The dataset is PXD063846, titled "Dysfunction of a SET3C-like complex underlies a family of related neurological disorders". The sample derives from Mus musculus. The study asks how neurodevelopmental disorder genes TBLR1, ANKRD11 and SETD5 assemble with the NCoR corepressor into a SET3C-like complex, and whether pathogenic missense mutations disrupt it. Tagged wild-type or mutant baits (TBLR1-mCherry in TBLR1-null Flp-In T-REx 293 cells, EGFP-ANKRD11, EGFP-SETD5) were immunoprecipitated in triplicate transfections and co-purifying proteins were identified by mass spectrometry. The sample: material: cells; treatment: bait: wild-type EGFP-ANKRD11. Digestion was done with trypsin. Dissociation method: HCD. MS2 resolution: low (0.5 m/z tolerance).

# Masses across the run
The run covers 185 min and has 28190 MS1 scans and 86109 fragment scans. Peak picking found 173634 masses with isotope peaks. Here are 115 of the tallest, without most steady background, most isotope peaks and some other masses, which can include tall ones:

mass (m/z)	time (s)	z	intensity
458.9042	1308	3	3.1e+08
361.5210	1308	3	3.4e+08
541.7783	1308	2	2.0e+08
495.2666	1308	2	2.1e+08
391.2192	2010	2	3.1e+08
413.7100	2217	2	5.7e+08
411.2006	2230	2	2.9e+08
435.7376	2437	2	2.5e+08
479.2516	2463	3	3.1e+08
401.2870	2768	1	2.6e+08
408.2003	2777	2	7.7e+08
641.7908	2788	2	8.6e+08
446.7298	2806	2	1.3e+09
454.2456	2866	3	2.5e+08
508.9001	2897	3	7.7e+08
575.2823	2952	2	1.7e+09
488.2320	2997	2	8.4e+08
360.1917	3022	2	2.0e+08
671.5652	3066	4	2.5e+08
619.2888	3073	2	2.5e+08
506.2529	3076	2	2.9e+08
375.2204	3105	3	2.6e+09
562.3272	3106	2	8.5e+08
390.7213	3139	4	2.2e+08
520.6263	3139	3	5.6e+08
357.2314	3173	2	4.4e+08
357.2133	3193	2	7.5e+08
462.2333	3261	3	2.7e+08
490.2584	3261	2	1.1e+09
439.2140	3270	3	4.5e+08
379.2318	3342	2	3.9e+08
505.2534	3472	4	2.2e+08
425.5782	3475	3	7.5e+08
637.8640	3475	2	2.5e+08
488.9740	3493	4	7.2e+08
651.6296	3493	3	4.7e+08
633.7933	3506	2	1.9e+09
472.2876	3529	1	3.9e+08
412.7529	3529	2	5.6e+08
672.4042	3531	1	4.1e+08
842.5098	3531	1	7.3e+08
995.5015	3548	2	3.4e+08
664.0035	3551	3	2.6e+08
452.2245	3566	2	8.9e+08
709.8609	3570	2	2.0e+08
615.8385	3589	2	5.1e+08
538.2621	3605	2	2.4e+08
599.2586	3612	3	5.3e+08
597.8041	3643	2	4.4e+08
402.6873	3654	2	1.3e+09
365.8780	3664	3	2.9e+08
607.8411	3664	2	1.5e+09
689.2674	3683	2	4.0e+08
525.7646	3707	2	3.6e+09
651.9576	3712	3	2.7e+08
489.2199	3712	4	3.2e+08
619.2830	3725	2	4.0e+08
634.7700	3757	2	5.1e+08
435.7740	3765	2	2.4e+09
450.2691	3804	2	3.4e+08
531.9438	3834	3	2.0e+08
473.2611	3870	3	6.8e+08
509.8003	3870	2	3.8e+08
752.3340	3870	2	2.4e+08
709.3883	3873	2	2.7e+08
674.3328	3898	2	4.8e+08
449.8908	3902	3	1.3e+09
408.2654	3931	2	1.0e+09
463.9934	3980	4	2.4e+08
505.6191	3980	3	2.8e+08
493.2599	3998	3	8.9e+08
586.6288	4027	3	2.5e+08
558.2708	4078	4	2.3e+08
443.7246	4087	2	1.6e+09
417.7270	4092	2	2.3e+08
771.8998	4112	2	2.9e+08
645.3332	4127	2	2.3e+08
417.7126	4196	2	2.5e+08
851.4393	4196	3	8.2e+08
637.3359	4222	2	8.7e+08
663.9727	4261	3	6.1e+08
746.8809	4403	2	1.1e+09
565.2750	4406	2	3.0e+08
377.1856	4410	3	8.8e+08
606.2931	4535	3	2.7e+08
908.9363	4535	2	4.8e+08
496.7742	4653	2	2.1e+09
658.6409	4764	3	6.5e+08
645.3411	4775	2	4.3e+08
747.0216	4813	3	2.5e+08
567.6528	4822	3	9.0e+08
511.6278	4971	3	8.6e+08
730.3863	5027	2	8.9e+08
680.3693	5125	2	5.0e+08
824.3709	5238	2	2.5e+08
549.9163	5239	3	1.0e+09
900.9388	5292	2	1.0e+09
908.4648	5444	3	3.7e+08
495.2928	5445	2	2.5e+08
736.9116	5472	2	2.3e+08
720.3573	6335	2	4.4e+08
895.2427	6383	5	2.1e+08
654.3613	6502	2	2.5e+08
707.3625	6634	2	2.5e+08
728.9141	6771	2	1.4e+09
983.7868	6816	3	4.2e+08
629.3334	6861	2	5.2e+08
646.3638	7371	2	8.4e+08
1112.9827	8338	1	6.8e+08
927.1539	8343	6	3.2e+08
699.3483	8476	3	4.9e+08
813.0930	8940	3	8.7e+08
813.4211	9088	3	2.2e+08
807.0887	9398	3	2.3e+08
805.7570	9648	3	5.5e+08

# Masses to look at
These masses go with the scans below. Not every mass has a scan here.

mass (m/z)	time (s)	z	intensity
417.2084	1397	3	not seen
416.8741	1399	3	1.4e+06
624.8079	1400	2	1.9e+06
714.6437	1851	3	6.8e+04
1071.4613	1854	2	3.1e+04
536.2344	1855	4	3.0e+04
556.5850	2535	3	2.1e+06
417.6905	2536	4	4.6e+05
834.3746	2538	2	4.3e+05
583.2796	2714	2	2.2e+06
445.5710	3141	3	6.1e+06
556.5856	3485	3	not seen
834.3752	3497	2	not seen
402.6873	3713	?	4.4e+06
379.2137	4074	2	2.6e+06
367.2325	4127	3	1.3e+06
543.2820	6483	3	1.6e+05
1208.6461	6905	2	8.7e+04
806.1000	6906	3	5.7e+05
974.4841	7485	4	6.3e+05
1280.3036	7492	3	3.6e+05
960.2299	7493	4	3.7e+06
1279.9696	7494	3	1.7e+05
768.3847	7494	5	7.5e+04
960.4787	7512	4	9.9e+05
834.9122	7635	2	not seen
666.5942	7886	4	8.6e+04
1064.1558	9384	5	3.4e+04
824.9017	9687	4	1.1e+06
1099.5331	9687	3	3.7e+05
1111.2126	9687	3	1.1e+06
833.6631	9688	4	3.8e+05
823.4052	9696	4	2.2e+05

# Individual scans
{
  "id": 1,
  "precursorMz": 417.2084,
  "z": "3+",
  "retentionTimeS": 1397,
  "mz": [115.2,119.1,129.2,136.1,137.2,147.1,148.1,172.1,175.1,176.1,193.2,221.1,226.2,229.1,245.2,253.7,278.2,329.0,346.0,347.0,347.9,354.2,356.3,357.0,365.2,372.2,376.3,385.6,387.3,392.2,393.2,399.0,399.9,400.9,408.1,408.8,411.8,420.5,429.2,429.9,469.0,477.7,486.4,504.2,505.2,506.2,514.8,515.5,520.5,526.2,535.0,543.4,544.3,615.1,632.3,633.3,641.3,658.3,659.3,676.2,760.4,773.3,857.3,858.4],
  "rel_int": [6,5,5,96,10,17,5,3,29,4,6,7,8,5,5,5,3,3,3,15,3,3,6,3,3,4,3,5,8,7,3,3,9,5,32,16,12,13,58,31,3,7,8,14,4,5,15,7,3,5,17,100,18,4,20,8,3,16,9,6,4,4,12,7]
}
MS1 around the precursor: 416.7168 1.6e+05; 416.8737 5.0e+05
ID: YGGNPQQSNRK as its M+1 isotope
Assignment confidence: 99%
Annotation:
543.4 → y10++
136.1 → Imm-Y
429.2 → y7++
632.3 → y5+
147.1 → y1+
514.8 → y9++
504.2 → y4+
857.3 → y7+
486.4 → y8++
633.3 → y5+ iso1
392.2 → b4+
221.1 → b2+
858.4 → y7+ iso1
505.2 → y4+ iso1
760.4 → y6+
278.2 → b3+

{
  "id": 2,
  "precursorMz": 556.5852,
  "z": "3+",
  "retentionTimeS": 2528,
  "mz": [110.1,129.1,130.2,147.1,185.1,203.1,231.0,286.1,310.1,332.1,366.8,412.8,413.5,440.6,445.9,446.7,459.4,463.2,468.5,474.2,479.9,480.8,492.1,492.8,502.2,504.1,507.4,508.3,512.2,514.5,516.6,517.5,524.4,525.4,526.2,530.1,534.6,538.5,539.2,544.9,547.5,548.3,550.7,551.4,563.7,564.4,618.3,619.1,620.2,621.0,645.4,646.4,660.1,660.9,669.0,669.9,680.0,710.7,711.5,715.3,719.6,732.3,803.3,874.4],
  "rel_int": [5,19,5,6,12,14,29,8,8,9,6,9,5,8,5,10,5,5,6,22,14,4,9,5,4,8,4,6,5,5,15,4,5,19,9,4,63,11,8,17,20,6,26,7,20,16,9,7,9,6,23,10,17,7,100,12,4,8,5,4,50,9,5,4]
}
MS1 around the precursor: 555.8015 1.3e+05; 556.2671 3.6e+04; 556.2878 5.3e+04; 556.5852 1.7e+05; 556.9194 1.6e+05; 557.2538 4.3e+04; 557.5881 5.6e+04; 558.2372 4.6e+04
ID: DDTPLHDAANNGHYK
Assignment confidence: 99%
Annotation:
669.0 → y12++
719.6 → y13++
231.0 → b2+
550.7 → precursor-H2O+++
563.7 → y10++
129.1 → y1-H2O+
203.1 → a2+
618.3 → y5+
332.1 → b3+
620.2 → y11++
732.3 → y6+
504.1 → y4+
310.1 → y2+
147.1 → y1+
366.8 → y6++
803.3 → y7+
110.1 → Imm-H
874.4 → y8+
715.3 → y6-NH3+
680.0 → b13++

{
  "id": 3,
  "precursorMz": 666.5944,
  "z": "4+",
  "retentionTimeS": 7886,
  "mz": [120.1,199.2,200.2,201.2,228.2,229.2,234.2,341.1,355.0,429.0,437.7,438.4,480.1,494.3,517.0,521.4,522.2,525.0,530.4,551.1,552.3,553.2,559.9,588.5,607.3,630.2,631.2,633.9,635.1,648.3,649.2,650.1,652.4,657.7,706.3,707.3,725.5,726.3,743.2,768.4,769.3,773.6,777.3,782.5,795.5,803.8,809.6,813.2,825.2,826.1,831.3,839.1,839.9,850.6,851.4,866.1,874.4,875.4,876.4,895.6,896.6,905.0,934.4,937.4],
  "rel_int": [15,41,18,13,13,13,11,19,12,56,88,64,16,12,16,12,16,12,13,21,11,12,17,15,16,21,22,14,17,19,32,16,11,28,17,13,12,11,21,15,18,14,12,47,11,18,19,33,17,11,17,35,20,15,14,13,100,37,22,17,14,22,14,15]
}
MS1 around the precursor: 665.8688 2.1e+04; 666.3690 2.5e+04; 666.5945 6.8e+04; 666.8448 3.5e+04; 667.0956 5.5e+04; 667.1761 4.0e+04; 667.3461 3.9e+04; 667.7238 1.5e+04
ID: none found

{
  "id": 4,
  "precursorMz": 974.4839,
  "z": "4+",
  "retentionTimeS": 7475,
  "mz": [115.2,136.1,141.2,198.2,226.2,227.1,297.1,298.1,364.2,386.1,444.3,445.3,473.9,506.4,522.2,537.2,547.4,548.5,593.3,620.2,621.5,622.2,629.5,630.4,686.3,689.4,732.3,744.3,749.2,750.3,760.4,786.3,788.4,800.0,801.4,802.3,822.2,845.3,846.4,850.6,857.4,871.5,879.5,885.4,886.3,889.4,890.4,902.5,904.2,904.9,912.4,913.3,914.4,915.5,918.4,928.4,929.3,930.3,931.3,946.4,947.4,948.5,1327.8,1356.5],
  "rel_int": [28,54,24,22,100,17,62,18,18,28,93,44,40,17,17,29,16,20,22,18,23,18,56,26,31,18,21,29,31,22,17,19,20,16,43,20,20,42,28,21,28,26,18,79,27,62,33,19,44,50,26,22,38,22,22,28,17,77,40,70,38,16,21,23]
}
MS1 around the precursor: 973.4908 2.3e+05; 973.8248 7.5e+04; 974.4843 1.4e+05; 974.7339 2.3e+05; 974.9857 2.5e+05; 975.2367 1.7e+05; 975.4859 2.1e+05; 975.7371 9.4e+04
ID: [+57.0215]-KILC[+57.0215]C[+57.0215]ITPQAPQC[+57.0215]YAEYVTYTGSYLLDGKPLSK
Assignment confidence: 25%
Next best: K[+57.0215]ILC[+57.0215]C[+57.0215]ITPQAPQC[+57.0215]YAEYVTYTGSYLLDGKPLSK (confidence 10%)
Too few site-determining ions to place the modification firmly.
Annotation for the first candidate:
444.3 → y4+
885.4 → y23+++
946.4 → b7+
629.5 → y6+
136.1 → Imm-Y
845.3 → b6+
473.9 → b7++
947.4 → b7+ iso1
744.3 → y7+
846.4 → b6+ iso1
857.4 → y8+
928.4 → b7-H2O+
871.5 → y16++
630.4 → y6+ iso1
918.4 → a7+
732.3 → b5+
822.2 → y15++
522.2 → b8++
929.3 → b7-H2O+ iso1

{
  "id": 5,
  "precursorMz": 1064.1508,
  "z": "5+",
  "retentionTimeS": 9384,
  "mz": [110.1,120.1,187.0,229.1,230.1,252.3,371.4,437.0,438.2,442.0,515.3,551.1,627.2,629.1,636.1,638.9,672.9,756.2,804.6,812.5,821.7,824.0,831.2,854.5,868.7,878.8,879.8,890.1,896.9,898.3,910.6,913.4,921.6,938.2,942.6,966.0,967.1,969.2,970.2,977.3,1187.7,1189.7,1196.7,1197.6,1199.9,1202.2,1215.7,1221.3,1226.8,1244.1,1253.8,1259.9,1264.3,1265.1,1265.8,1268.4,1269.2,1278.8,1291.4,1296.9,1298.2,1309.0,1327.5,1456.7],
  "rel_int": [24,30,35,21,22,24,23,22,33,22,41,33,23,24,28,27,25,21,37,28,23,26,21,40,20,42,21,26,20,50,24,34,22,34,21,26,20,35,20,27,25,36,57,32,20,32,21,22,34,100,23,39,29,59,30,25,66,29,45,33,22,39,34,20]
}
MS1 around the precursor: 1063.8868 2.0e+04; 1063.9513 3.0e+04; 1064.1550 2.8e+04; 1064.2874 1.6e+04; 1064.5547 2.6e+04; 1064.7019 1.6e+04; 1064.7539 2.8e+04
ID: unassigned

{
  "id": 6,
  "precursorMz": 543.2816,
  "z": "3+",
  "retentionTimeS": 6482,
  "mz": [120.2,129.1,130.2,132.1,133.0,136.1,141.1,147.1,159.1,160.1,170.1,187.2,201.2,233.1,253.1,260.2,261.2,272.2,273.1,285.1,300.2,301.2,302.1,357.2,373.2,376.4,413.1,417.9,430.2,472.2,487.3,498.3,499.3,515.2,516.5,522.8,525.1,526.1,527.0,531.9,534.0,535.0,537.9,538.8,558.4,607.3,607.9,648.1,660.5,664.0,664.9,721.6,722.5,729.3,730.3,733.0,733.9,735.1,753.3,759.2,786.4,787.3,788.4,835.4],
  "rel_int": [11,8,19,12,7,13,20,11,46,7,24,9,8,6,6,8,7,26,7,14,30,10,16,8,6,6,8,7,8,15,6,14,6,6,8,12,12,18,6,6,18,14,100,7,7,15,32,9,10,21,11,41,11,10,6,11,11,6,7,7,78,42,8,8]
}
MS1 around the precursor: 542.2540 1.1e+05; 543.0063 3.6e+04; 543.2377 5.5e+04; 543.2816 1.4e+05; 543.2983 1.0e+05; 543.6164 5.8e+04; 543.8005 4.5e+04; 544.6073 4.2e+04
ID: WDLFAC[+57.0215]NYK[+57.0215]LLK
Assignment confidence: 80%
Annotation:
159.1 → Imm-W
721.6 → y5+ or y11++
664.0 → y10++
534.0 → y8++
302.1 → b2+
607.3 → y9++
498.3 → y7++
136.1 → Imm-Y
120.2 → Imm-F
147.1 → y1+
187.2 → y3++
260.2 → y2+
835.4 → y6+
129.1 → y1-H2O+
558.4 → y4+
373.2 → y3+

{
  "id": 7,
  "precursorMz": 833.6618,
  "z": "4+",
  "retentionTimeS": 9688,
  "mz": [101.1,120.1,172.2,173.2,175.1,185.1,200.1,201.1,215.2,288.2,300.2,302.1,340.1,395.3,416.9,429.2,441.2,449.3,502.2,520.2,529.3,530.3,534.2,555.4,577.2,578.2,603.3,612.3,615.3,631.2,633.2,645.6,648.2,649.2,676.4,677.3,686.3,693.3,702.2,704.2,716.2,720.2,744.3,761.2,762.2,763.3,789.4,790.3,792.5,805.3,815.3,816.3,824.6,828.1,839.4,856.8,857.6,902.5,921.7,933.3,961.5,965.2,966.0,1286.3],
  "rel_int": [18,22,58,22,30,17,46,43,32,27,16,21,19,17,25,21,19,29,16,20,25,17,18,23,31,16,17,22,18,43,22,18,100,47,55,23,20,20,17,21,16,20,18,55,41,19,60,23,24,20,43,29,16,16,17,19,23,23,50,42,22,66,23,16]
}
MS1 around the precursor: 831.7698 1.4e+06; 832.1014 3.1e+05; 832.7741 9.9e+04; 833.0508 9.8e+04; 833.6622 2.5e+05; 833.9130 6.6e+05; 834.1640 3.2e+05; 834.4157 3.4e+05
ID: [+57.0215]-AAFDDAIAELDTLSEESYKDSTLIM[+15.9949]QLLR
Assignment confidence: 55%
Annotation:
648.2 → b6+
965.2 → y16++
789.4 → y6+
172.2 → a2+
676.4 → y5+
761.2 → b7+
921.7 → y15++
649.2 → b6+ iso1
200.1 → b2+
577.2 → b5+
175.1 → y1+
288.2 → y2+
529.3 → y4+
792.5 → y13++
790.3 → y6+ iso1
902.5 → y7+
677.3 → y5+ iso1
120.1 → Imm-F
961.5 → b9+
856.8 → y14++
101.1 → a1+
395.3 → y6++
1286.3 → y22++
578.2 → b5+ iso1

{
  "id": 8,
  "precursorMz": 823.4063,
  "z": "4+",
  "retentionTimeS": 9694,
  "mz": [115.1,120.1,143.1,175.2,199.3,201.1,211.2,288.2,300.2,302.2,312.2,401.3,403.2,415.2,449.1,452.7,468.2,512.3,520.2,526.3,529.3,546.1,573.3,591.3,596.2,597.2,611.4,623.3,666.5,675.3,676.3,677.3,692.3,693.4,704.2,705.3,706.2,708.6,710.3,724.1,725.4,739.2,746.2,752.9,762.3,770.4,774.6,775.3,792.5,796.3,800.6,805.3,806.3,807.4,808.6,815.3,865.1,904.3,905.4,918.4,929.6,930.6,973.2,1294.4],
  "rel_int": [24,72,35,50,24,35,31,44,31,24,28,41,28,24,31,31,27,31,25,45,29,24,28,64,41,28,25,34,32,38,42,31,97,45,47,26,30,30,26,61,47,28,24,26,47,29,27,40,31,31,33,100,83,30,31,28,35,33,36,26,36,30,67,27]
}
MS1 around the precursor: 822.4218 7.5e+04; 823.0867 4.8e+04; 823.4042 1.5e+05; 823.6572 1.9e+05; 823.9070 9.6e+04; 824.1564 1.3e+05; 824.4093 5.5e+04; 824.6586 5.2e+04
ID: AAFDDAIAELDTLSEESYKDSTLIM[+31.9898]QLLR
Assignment confidence: 90%
Annotation:
805.3 → y6+
692.3 → y5+
120.1 → Imm-F
973.2 → y16++
591.3 → b6+
175.2 → y1+
704.2 → b7+
693.4 → y5+ iso1
288.2 → y2+
401.3 → y3+
775.3 → b8+
929.6 → y15++
201.1 → y3++
865.1 → y14++
143.1 → b2+
904.3 → b9+
800.6 → y13++
708.6 → b14-H2O++
529.3 → y4+
403.2 → y6++
573.3 → b6-H2O+
1294.4 → y22++
705.3 → b7+ iso1
918.4 → y7+
520.2 → b5+
611.4 → y10++
115.1 → a2+

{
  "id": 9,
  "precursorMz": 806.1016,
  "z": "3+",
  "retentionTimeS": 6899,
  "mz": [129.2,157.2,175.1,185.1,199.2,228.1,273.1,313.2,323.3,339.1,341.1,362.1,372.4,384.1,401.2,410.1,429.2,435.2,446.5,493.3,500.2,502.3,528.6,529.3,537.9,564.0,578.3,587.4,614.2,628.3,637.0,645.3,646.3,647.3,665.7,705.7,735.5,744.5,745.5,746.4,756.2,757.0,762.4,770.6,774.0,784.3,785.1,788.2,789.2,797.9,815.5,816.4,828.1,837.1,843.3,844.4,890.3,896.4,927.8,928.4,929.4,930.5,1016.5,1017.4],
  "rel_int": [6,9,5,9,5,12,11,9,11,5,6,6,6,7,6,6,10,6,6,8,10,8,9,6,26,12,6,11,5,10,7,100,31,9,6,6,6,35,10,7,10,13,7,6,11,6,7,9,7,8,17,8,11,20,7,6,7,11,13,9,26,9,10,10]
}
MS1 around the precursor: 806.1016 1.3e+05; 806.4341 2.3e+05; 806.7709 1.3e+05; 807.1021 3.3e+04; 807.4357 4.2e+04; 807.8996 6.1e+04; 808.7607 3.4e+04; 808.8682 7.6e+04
ID: IASGTSEQTQAVVQSNAVPLFLR
Assignment confidence: 90%
Annotation:
645.3 → y5+
744.5 → y6+ or b15++
929.4 → y8+
537.9 → b11++
837.1 → b17++
815.5 → y7+
323.3 → y5++
587.4 → b12++
828.1 → b17-H2O++
1016.5 → y9+
756.2 → b8-H2O+
157.2 → a2+ or y1-H2O+
930.5 → y8+ iso1
185.1 → b2+
816.4 → y7+ iso1
637.0 → b13++
435.2 → y3+
578.3 → b12-H2O++
175.1 → y1+

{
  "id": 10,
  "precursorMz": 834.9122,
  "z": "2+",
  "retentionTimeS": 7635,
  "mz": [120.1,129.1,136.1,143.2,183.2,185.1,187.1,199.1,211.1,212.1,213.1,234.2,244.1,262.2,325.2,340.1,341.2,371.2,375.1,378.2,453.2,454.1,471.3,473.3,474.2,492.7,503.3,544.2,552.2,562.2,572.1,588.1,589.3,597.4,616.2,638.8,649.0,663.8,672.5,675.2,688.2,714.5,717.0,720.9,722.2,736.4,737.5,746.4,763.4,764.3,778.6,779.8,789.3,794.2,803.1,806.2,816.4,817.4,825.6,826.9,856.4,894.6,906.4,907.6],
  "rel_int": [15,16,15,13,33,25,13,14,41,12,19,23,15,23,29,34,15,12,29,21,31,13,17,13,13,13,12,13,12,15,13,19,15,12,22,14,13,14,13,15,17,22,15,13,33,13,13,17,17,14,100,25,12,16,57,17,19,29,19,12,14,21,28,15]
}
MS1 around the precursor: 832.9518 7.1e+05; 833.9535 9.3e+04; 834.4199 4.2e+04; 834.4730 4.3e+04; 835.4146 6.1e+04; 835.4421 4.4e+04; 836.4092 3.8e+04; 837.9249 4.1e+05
ID: LPLEYM[+15.9949]AIC[+57.0215]ALC[+57.0215]AK
Assignment confidence: 99%
Annotation:
778.6 → y13++
211.1 → b2+
722.2 → y6+
183.2 → a2+
453.2 → b4+
906.4 → y8+
616.2 → b5+
378.2 → y3+
816.4 → b7-H2O+
763.4 → b6+
129.1 → y1-H2O+
136.1 → Imm-Y
562.2 → y5+
474.2 → y4-NH3+
473.3 → y4-H2O+
544.2 → y5-H2O+

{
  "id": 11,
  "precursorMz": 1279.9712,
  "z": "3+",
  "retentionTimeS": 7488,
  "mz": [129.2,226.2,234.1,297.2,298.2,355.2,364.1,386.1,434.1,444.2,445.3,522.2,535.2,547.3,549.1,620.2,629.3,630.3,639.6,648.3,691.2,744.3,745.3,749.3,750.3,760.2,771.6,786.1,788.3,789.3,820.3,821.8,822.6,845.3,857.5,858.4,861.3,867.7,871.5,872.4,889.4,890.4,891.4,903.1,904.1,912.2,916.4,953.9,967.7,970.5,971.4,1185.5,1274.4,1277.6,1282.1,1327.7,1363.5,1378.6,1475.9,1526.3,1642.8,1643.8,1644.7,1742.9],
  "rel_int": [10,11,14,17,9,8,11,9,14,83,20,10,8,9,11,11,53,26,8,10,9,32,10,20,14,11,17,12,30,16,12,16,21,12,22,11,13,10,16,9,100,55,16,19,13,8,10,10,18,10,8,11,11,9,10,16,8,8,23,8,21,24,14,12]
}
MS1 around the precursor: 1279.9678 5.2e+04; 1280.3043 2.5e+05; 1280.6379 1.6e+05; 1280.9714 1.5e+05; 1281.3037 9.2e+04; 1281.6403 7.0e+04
ID: KILC[+57.0215]C[+57.0215]ITPQAPQC[+57.0215]YAEYVTYTGSYLLDGKPLSK
Assignment confidence: 99%
Annotation:
889.4 → b7+
444.2 → y4+
890.4 → b7+ iso1
629.3 → y6+
744.3 → y7+
788.3 → b6+
630.3 → y6+ iso1
1643.8 → y15+ iso1
857.5 → y8+
1642.8 → y15+
967.7 → b16++
771.6 → y14++
871.5 → y16++
789.3 → b6+ iso1
234.1 → y2+
786.1 → b13++
858.4 → y8+ iso1
1185.5 → b10+
745.3 → y7+ iso1
970.5 → y9+
1277.6 → y12+
639.6 → y12++
1378.6 → y13+
355.2 → b3+

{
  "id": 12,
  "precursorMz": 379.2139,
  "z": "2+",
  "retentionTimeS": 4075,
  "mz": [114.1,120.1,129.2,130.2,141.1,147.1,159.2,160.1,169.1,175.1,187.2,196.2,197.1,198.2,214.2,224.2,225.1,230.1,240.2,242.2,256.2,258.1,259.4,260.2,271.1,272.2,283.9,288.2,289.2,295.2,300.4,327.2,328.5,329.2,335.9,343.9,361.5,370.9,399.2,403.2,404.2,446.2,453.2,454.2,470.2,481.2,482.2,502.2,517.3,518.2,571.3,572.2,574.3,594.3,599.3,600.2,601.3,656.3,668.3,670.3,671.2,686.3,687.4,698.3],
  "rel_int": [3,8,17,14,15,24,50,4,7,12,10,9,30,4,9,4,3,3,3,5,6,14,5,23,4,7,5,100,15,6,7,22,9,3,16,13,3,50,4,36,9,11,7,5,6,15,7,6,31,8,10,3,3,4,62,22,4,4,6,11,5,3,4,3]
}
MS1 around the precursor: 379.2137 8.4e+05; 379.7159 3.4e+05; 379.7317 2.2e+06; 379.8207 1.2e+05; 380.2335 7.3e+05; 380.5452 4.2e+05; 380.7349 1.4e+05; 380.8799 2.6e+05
ID: ASPVDLR
Assignment confidence: 99%
Annotation:
288.2 → y2+
599.3 → y5+
159.2 → b2+
403.2 → y3+
600.2 → y5+ iso1
327.2 → a4+
141.1 → b2-H2O+
343.9 → y6++
175.1 → y1+
404.2 → y3+ iso1
502.2 → y4+
470.2 → b5+
256.2 → b3+
271.1 → y2-NH3+

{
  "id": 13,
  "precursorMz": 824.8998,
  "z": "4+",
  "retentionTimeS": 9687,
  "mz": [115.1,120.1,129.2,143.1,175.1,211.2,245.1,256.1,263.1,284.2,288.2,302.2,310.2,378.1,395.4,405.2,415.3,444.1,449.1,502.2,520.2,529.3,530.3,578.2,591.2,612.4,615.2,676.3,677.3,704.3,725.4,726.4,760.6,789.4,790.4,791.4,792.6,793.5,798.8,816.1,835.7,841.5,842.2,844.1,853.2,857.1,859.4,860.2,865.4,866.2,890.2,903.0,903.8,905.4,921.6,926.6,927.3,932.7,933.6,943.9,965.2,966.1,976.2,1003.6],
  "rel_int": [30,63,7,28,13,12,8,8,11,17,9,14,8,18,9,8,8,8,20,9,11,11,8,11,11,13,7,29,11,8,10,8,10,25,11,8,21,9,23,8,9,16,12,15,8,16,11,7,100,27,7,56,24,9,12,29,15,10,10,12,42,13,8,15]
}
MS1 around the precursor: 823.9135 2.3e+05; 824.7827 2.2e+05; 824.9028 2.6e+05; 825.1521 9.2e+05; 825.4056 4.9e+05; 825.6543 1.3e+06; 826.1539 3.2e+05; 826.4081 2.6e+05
Compared with scan 8, this peptide measures about 5.97 Da heavier. Recurring here: scan 8's b2+, b5+, b6+, b7+, y1+, y2+ and y4+.
ID: AAFDDAIAELDTLSEESYKDSTLIM[+15.9949]QLLR with a sodium ion in place of a proton (+21.982 Da); the site is not settled
Assignment confidence: 90%
Annotation:
865.4 → y22+++
120.1 → Imm-F
903.0 → y23+++
965.2 → y16++
115.1 → a2+
676.3 → y5+ or a7+
143.1 → b2+
789.4 → y6+
857.1 → y14++
1003.6 → y8+
175.1 → y1+
921.6 → y15++
520.2 → b5+
591.2 → b6+
529.3 → y4+
790.4 → y6+ iso1
395.4 → y6++
502.2 → b5-H2O+ or y8++
288.2 → y2+
704.3 → b7+
405.2 → b4+

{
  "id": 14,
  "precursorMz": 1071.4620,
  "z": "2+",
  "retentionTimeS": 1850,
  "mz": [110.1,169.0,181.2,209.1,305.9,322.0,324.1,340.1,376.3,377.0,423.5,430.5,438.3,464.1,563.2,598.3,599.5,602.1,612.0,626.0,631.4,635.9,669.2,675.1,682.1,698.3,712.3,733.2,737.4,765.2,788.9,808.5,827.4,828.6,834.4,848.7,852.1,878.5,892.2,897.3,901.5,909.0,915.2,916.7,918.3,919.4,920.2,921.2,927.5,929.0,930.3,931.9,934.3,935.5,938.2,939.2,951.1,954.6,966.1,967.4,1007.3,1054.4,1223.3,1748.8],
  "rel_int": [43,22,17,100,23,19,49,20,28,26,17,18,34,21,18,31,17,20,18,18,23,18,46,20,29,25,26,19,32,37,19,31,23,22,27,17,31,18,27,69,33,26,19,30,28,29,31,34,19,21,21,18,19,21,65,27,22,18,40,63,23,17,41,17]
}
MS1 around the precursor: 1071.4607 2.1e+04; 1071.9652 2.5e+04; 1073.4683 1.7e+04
ID: HADNC[+57.0215]AGPDGVEGENGGETKK
Assignment confidence: 99%
Annotation:
209.1 → b2+
938.2 → b9+
967.4 → y19++
324.1 → b3+
669.2 → b6+
1223.3 → b12+
921.2 → b9-NH3+
438.3 → b4+
737.4 → y15++
598.3 → b5+
920.2 → b9-H2O+
919.4 → y9+
376.3 → y3+
939.2 → b9+ iso1
698.3 → a7+
305.9 → b3-H2O+
733.2 → y7+
181.2 → a2+

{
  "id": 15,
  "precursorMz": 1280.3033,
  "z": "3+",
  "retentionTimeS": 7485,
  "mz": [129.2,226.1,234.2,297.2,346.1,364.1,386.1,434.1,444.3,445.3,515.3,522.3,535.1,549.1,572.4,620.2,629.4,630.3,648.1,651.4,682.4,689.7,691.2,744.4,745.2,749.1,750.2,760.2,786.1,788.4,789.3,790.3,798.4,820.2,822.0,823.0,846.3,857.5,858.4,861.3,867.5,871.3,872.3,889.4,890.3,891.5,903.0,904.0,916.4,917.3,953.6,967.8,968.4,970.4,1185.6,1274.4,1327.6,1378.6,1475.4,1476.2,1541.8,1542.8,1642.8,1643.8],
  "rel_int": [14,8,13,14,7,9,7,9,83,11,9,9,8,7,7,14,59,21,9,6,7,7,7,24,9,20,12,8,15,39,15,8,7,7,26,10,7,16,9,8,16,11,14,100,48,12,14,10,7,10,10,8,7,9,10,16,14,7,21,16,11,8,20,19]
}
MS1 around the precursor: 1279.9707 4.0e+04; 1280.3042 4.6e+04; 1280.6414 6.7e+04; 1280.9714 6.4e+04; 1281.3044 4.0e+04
ID: KILC[+57.0215]C[+57.0215]ITPQAPQC[+57.0215]YAEYVTYTGSYLLDGKPLSK as its M+1 isotope
Assignment confidence: 99%
Annotation:
889.4 → b7+
444.3 → y4+
629.4 → y6+
890.3 → b7+ iso1
788.4 → b6+
822.0 → y15++
744.4 → y7+
630.3 → y6+ iso1
1475.4 → y26++
1642.8 → y15+
1643.8 → y15+ iso1
857.5 → y8+
867.5 → b14++
786.1 → b13++
789.3 → b6+ iso1
1327.6 → y23++
872.3 → b7-NH3+
234.2 → y2+
1541.8 → y14+
871.3 → y16++ or b7-H2O+
1185.6 → b10+
858.4 → y8+ iso1
745.2 → y7+ iso1
515.3 → b4+
967.8 → b16++
572.4 → y5+
1378.6 → y13+
968.4 → b8-H2O+

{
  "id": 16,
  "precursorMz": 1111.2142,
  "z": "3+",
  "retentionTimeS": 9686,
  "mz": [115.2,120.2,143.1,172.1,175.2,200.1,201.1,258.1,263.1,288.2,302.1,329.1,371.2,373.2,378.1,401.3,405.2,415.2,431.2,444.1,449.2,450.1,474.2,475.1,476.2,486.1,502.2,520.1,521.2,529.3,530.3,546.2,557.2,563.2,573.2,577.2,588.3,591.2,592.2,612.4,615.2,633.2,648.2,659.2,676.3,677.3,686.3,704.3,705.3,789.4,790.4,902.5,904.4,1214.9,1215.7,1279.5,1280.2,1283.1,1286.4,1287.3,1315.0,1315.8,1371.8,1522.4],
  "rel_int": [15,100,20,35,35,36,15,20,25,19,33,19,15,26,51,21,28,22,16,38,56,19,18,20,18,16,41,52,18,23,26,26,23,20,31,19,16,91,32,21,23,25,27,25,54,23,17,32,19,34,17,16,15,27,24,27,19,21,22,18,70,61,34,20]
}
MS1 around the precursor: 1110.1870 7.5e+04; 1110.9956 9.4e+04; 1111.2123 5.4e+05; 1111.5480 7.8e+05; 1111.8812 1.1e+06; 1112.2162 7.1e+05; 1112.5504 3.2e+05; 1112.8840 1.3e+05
ID: AAFDDAIAELDTLSEESYK[+57.0215]DSTLIM[+15.9949]QLLR
Assignment confidence: 45%
Annotation:
120.2 → Imm-F
591.2 → b6+
1315.0 → y22++
676.3 → y5+
520.1 → b5+
502.2 → b5-H2O+ or y8++
175.2 → y1+
789.4 → y6+
704.3 → b7+
592.2 → b6+ iso1
573.2 → b6-H2O+
405.2 → b4+
1279.5 → y21++
659.2 → y5-NH3+
677.3 → y5+ iso1
529.3 → y4+
401.3 → y3+
563.2 → a6+
143.1 → b2+
705.3 → b7+ iso1
288.2 → y2+
521.2 → b5+ iso1
790.4 → y6+ iso1
686.3 → b7-H2O+
902.5 → y7+
904.4 → b9+

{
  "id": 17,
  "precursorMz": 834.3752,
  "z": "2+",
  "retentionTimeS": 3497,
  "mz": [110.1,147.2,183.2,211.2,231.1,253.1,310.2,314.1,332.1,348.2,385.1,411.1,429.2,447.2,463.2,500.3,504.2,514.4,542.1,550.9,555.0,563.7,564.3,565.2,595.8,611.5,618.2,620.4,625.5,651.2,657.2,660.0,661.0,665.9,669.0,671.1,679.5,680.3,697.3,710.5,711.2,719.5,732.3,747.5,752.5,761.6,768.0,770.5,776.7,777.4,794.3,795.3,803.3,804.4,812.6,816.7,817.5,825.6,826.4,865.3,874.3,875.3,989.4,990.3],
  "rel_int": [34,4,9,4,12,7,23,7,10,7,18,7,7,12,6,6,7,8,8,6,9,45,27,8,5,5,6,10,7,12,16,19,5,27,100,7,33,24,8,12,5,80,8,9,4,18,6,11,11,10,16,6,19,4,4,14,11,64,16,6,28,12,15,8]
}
Same neutral mass as scan 2, at another charge, but 16 min later. The peaks in common include that scan's y5+, y6+, y7+, y8+, y10++, y11++, y12++ and y13++.
ID: DDTPLHDAANNGHYK
Assignment confidence: 99%
Annotation:
669.0 → y12++
719.5 → y13++
825.6 → precursor-H2O++
563.7 → y10++
110.1 → Imm-H
679.5 → b6+
874.3 → y8+
310.2 → y2+
803.3 → y7+
794.3 → b7+
989.4 → y9+
875.3 → y8+ iso1
447.2 → y3+
231.1 → b2+
710.5 → y13-H2O++
620.4 → y11++
332.1 → b3+
990.3 → y9+ iso1
732.3 → y6+
411.1 → b4-H2O+
504.2 → y4+
314.1 → b3-H2O+
865.3 → b8+
795.3 → b7+ iso1
618.2 → y5+
147.2 → y1+
804.4 → y7+ iso1

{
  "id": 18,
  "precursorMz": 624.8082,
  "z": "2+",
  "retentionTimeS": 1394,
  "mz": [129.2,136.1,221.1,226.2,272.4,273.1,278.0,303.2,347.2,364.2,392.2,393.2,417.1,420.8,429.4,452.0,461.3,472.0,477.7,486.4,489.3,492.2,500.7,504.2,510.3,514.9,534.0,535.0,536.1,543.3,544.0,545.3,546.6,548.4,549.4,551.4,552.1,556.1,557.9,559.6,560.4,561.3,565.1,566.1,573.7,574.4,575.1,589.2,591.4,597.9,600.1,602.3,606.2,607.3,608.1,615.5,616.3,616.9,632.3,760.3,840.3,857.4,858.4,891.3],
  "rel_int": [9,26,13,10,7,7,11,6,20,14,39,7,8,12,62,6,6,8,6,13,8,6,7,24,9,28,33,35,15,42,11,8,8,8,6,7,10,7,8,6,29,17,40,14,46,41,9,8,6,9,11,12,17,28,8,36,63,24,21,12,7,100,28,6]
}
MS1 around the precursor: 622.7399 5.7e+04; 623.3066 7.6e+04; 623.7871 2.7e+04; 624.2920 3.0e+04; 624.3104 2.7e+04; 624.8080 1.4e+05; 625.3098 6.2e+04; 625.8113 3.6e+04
ID: YGGNPQQSNRK
Assignment confidence: 99%
Annotation:
857.4 → y7+
429.4 → y7++
543.3 → y10++
392.2 → b4+
615.5 → precursor-H2O++
514.9 → y9++
858.4 → y7+ iso1
504.2 → y4+
632.3 → y5+
364.2 → a4+
221.1 → b2+
486.4 → y8++
760.3 → y6+
278.0 → b3+
129.2 → y1-H2O+
489.3 → b5+
417.1 → y3+
840.3 → y7-NH3+
393.2 → b4+ iso1
303.2 → y2+

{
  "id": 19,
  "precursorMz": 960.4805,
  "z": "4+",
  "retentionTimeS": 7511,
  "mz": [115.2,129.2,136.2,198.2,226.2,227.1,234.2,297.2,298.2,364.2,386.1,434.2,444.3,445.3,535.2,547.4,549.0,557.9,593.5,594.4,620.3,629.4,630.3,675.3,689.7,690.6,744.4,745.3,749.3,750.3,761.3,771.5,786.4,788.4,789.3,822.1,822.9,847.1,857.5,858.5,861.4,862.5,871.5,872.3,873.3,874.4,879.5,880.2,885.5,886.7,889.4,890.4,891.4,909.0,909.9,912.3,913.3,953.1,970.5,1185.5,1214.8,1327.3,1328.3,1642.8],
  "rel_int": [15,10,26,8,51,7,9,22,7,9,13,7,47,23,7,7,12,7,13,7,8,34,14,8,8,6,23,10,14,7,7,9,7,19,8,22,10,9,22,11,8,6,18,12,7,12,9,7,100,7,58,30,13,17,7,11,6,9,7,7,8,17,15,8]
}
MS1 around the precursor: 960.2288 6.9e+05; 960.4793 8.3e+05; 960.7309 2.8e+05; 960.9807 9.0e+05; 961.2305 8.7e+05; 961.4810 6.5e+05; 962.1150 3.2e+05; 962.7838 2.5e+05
ID: KILC[+57.0215]C[+57.0215]ITPQAPQC[+57.0215]YAEYVTYTGSYLLDGKPLSK as its M+1 isotope
Assignment confidence: 99%
Annotation:
885.5 → y23+++
889.4 → b7+
444.3 → y4+
629.4 → y6+
890.4 → b7+ iso1
136.2 → Imm-Y
744.4 → y7+
857.5 → y8+
822.1 → y15++
788.4 → b6+
871.5 → y16++ or b7-H2O+
909.0 → y24+++
1327.3 → y23++
630.3 → y6+ iso1
593.5 → b10++
858.5 → y8+ iso1
745.3 → y7+ iso1
771.5 → y14++
234.2 → y2+
953.1 → y17++
1642.8 → y15+
675.3 → b5+
789.3 → b6+ iso1
861.4 → a7+
1214.8 → y21++
689.7 → y13++
1185.5 → b10+
970.5 → y9+
557.9 → b9++

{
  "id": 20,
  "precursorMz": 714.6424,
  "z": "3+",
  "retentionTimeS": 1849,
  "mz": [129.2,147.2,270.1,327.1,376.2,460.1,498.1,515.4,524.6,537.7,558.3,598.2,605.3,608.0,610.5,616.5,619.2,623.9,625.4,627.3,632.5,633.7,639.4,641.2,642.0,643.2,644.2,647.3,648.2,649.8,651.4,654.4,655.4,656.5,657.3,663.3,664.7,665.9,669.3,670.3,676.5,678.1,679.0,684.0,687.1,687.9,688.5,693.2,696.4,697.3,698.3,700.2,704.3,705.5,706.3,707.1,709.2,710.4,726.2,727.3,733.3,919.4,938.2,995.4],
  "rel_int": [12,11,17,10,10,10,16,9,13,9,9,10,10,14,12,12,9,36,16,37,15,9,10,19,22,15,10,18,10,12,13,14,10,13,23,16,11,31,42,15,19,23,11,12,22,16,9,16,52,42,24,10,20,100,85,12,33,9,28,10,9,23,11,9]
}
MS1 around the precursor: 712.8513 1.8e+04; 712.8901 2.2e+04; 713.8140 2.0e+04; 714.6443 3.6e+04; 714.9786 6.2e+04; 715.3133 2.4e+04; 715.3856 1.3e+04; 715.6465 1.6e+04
The same neutral mass as scan 14, in a different charge state and at about the same time. Recurring here: scan 14's b5+, b6+, b9+, y3+, y7+ and y9+.
ID: HADNC[+57.0215]AGPDGVEGENGGETKK
Assignment confidence: 99%
Annotation:
705.5 → b14++
696.4 → b14-H2O++
669.3 → b6+
726.2 → b7+
919.4 → y9+
641.2 → b13++ or a6+
498.1 → b10++
670.3 → b6+ iso1
147.2 → y1+
938.2 → b9+
376.2 → y3+
727.3 → b7+ iso1
598.2 → b5+
733.3 → y7+
995.4 → b10+
619.2 → y6+

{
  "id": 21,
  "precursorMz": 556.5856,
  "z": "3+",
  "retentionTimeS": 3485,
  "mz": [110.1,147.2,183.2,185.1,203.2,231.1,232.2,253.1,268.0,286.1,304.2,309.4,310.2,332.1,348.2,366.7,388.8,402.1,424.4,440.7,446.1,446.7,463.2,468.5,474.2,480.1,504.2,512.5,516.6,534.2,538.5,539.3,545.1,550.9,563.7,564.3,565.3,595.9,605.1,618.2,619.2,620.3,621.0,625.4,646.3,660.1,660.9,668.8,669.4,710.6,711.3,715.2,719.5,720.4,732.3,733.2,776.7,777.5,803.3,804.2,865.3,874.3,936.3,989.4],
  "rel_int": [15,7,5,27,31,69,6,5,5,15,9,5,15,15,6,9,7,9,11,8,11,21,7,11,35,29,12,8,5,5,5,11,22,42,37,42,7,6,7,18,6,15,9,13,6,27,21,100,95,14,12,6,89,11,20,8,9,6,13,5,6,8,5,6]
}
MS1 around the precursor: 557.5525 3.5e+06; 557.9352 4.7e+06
Same neutral mass as scan 17, in a different charge state and at about the same time. Shared peaks include that scan's y6+, y7+, y8+, y9+, y10++, y11++, y12++ and y13++.
ID: DDTPLHDAANNGHYK
Assignment confidence: 99%
Annotation:
668.8 → y12++
719.5 → y13++
231.1 → b2+
550.9 → precursor-H2O+++
563.7 → y10++
203.2 → a2+
480.1 → y13+++
732.3 → y6+
618.2 → y5+
310.2 → y2+
332.1 → b3+
110.1 → Imm-H
620.3 → y11++
803.3 → y7+
504.2 → y4+
468.5 → b9++
424.4 → b8-H2O++
366.7 → y6++
402.1 → y7++
776.7 → y14++
304.2 → a3+
733.2 → y6+ iso1
874.3 → y8+
147.2 → y1+
388.8 → b7-H2O++
865.3 → b8+
715.2 → y6-NH3+
619.2 → y5+ iso1
989.4 → y9+
936.3 → b9+
804.2 → y7+ iso1

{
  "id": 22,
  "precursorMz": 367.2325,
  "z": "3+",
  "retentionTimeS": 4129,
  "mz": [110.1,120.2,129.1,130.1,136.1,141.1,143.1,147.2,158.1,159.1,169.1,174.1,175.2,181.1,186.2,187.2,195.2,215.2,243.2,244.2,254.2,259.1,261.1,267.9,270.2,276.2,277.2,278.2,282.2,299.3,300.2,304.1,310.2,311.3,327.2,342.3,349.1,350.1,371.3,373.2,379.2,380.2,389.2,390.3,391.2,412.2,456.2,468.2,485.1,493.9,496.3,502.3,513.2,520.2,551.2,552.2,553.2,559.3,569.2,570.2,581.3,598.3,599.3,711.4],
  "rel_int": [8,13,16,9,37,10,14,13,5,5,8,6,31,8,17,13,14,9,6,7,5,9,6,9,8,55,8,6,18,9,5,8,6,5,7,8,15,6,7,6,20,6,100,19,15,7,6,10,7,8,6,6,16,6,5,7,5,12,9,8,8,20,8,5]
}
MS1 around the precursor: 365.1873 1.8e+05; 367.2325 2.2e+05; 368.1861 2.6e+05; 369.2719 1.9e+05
ID: IK[+57.0215]LEGIITR
Assignment confidence: 55%
Next best: [+57.0215]-IKLEGIITR (confidence 20%)
Too few site-determining ions to place the modification firmly.
Annotation for the first candidate:
389.2 → y3+
276.2 → y2+
175.2 → y1+
598.3 → b5+
390.3 → y3+ iso1
282.2 → b2-NH3+
195.2 → y3++
559.3 → y5+
259.1 → y2-NH3+
299.3 → b2+
493.9 → y8++
599.3 → b5+ iso1
412.2 → b3+
371.3 → y3-H2O+
502.3 → y4+
711.4 → b6+
158.1 → y1-NH3+

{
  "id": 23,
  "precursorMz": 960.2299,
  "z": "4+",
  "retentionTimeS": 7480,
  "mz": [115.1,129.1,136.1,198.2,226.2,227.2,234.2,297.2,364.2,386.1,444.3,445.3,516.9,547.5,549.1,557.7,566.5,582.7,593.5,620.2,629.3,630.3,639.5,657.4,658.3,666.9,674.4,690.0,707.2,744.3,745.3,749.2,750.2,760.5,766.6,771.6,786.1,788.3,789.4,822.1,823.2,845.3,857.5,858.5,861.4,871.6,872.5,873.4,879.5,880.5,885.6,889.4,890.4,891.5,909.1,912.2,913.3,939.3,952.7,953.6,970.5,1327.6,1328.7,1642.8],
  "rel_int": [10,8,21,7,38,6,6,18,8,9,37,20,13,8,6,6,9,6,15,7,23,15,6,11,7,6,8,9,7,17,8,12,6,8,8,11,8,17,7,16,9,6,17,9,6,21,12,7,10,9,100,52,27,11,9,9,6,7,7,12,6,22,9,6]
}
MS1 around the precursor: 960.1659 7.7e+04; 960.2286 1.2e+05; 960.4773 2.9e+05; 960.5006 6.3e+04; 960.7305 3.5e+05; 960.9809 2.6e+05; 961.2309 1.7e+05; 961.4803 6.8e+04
The same neutral mass as scan 11, at another charge and at about the same time. The peaks in common include scan 11's y6+, y7+, y8+, y9+, y12++, y14++, y15+ and y16++.
ID: KILC[+57.0215]C[+57.0215]ITPQAPQC[+57.0215]YAEYVTYTGSYLLDGKPLSK
Assignment confidence: 99%
Annotation:
889.4 → b7+
444.3 → y4+
890.4 → b7+ iso1
629.3 → y6+
1327.6 → y23++
871.6 → y16++
136.1 → Imm-Y
788.3 → b6+
744.3 → y7+
857.5 → y8+
822.1 → y15++
593.5 → b10++
771.6 → y14++
909.1 → y24+++
690.0 → y13++
858.5 → y8+ iso1
745.3 → y7+ iso1
786.1 → b13++
129.1 → y1-H2O+
789.4 → b6+ iso1
970.5 → y9+
1642.8 → y15+
557.7 → b9++
234.2 → y2+
639.5 → y12++
861.4 → a7+

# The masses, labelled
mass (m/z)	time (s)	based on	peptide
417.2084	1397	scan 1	YGGNPQQSNRK as its M+1 isotope
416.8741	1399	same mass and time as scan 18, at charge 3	YGGNPQQSNRK
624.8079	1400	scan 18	YGGNPQQSNRK
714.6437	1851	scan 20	HADNC[+57.0215]AGPDGVEGENGGETKK
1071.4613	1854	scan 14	HADNC[+57.0215]AGPDGVEGENGGETKK
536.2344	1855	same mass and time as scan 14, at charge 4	HADNC[+57.0215]AGPDGVEGENGGETKK
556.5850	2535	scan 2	DDTPLHDAANNGHYK
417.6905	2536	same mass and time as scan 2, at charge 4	DDTPLHDAANNGHYK
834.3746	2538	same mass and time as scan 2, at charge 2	DDTPLHDAANNGHYK
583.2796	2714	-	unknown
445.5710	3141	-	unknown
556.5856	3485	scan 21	DDTPLHDAANNGHYK
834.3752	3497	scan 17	DDTPLHDAANNGHYK
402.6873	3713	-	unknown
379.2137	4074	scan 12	ASPVDLR
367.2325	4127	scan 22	IK[+57.0215]LEGIITR (uncertain)
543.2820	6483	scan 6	WDLFAC[+57.0215]NYK[+57.0215]LLK (uncertain)
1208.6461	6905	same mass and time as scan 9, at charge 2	IASGTSEQTQAVVQSNAVPLFLR
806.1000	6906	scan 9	IASGTSEQTQAVVQSNAVPLFLR
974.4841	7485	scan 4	[+57.0215]-KILC[+57.0215]C[+57.0215]ITPQAPQC[+57.0215]YAEYVTYTGSYLLDGKPLSK (only a guess)
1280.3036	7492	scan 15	KILC[+57.0215]C[+57.0215]ITPQAPQC[+57.0215]YAEYVTYTGSYLLDGKPLSK as its M+1 isotope
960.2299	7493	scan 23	KILC[+57.0215]C[+57.0215]ITPQAPQC[+57.0215]YAEYVTYTGSYLLDGKPLSK
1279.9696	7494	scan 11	KILC[+57.0215]C[+57.0215]ITPQAPQC[+57.0215]YAEYVTYTGSYLLDGKPLSK
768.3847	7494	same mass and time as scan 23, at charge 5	KILC[+57.0215]C[+57.0215]ITPQAPQC[+57.0215]YAEYVTYTGSYLLDGKPLSK
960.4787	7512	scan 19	KILC[+57.0215]C[+57.0215]ITPQAPQC[+57.0215]YAEYVTYTGSYLLDGKPLSK as its M+1 isotope
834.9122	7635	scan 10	LPLEYM[+15.9949]AIC[+57.0215]ALC[+57.0215]AK
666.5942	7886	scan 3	unknown
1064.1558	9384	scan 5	unknown
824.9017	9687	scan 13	AAFDDAIAELDTLSEESYKDSTLIM[+15.9949]QLLR + a sodium ion in place of a proton (+21.982 Da) (site open)
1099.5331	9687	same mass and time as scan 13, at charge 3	AAFDDAIAELDTLSEESYKDSTLIM[+15.9949]QLLR plus a sodium ion in place of a proton (+21.982 Da), site not determined
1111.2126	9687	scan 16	AAFDDAIAELDTLSEESYK[+57.0215]DSTLIM[+15.9949]QLLR (only a guess)
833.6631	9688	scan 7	[+57.0215]-AAFDDAIAELDTLSEESYKDSTLIM[+15.9949]QLLR (uncertain)
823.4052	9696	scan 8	AAFDDAIAELDTLSEESYKDSTLIM[+31.9898]QLLR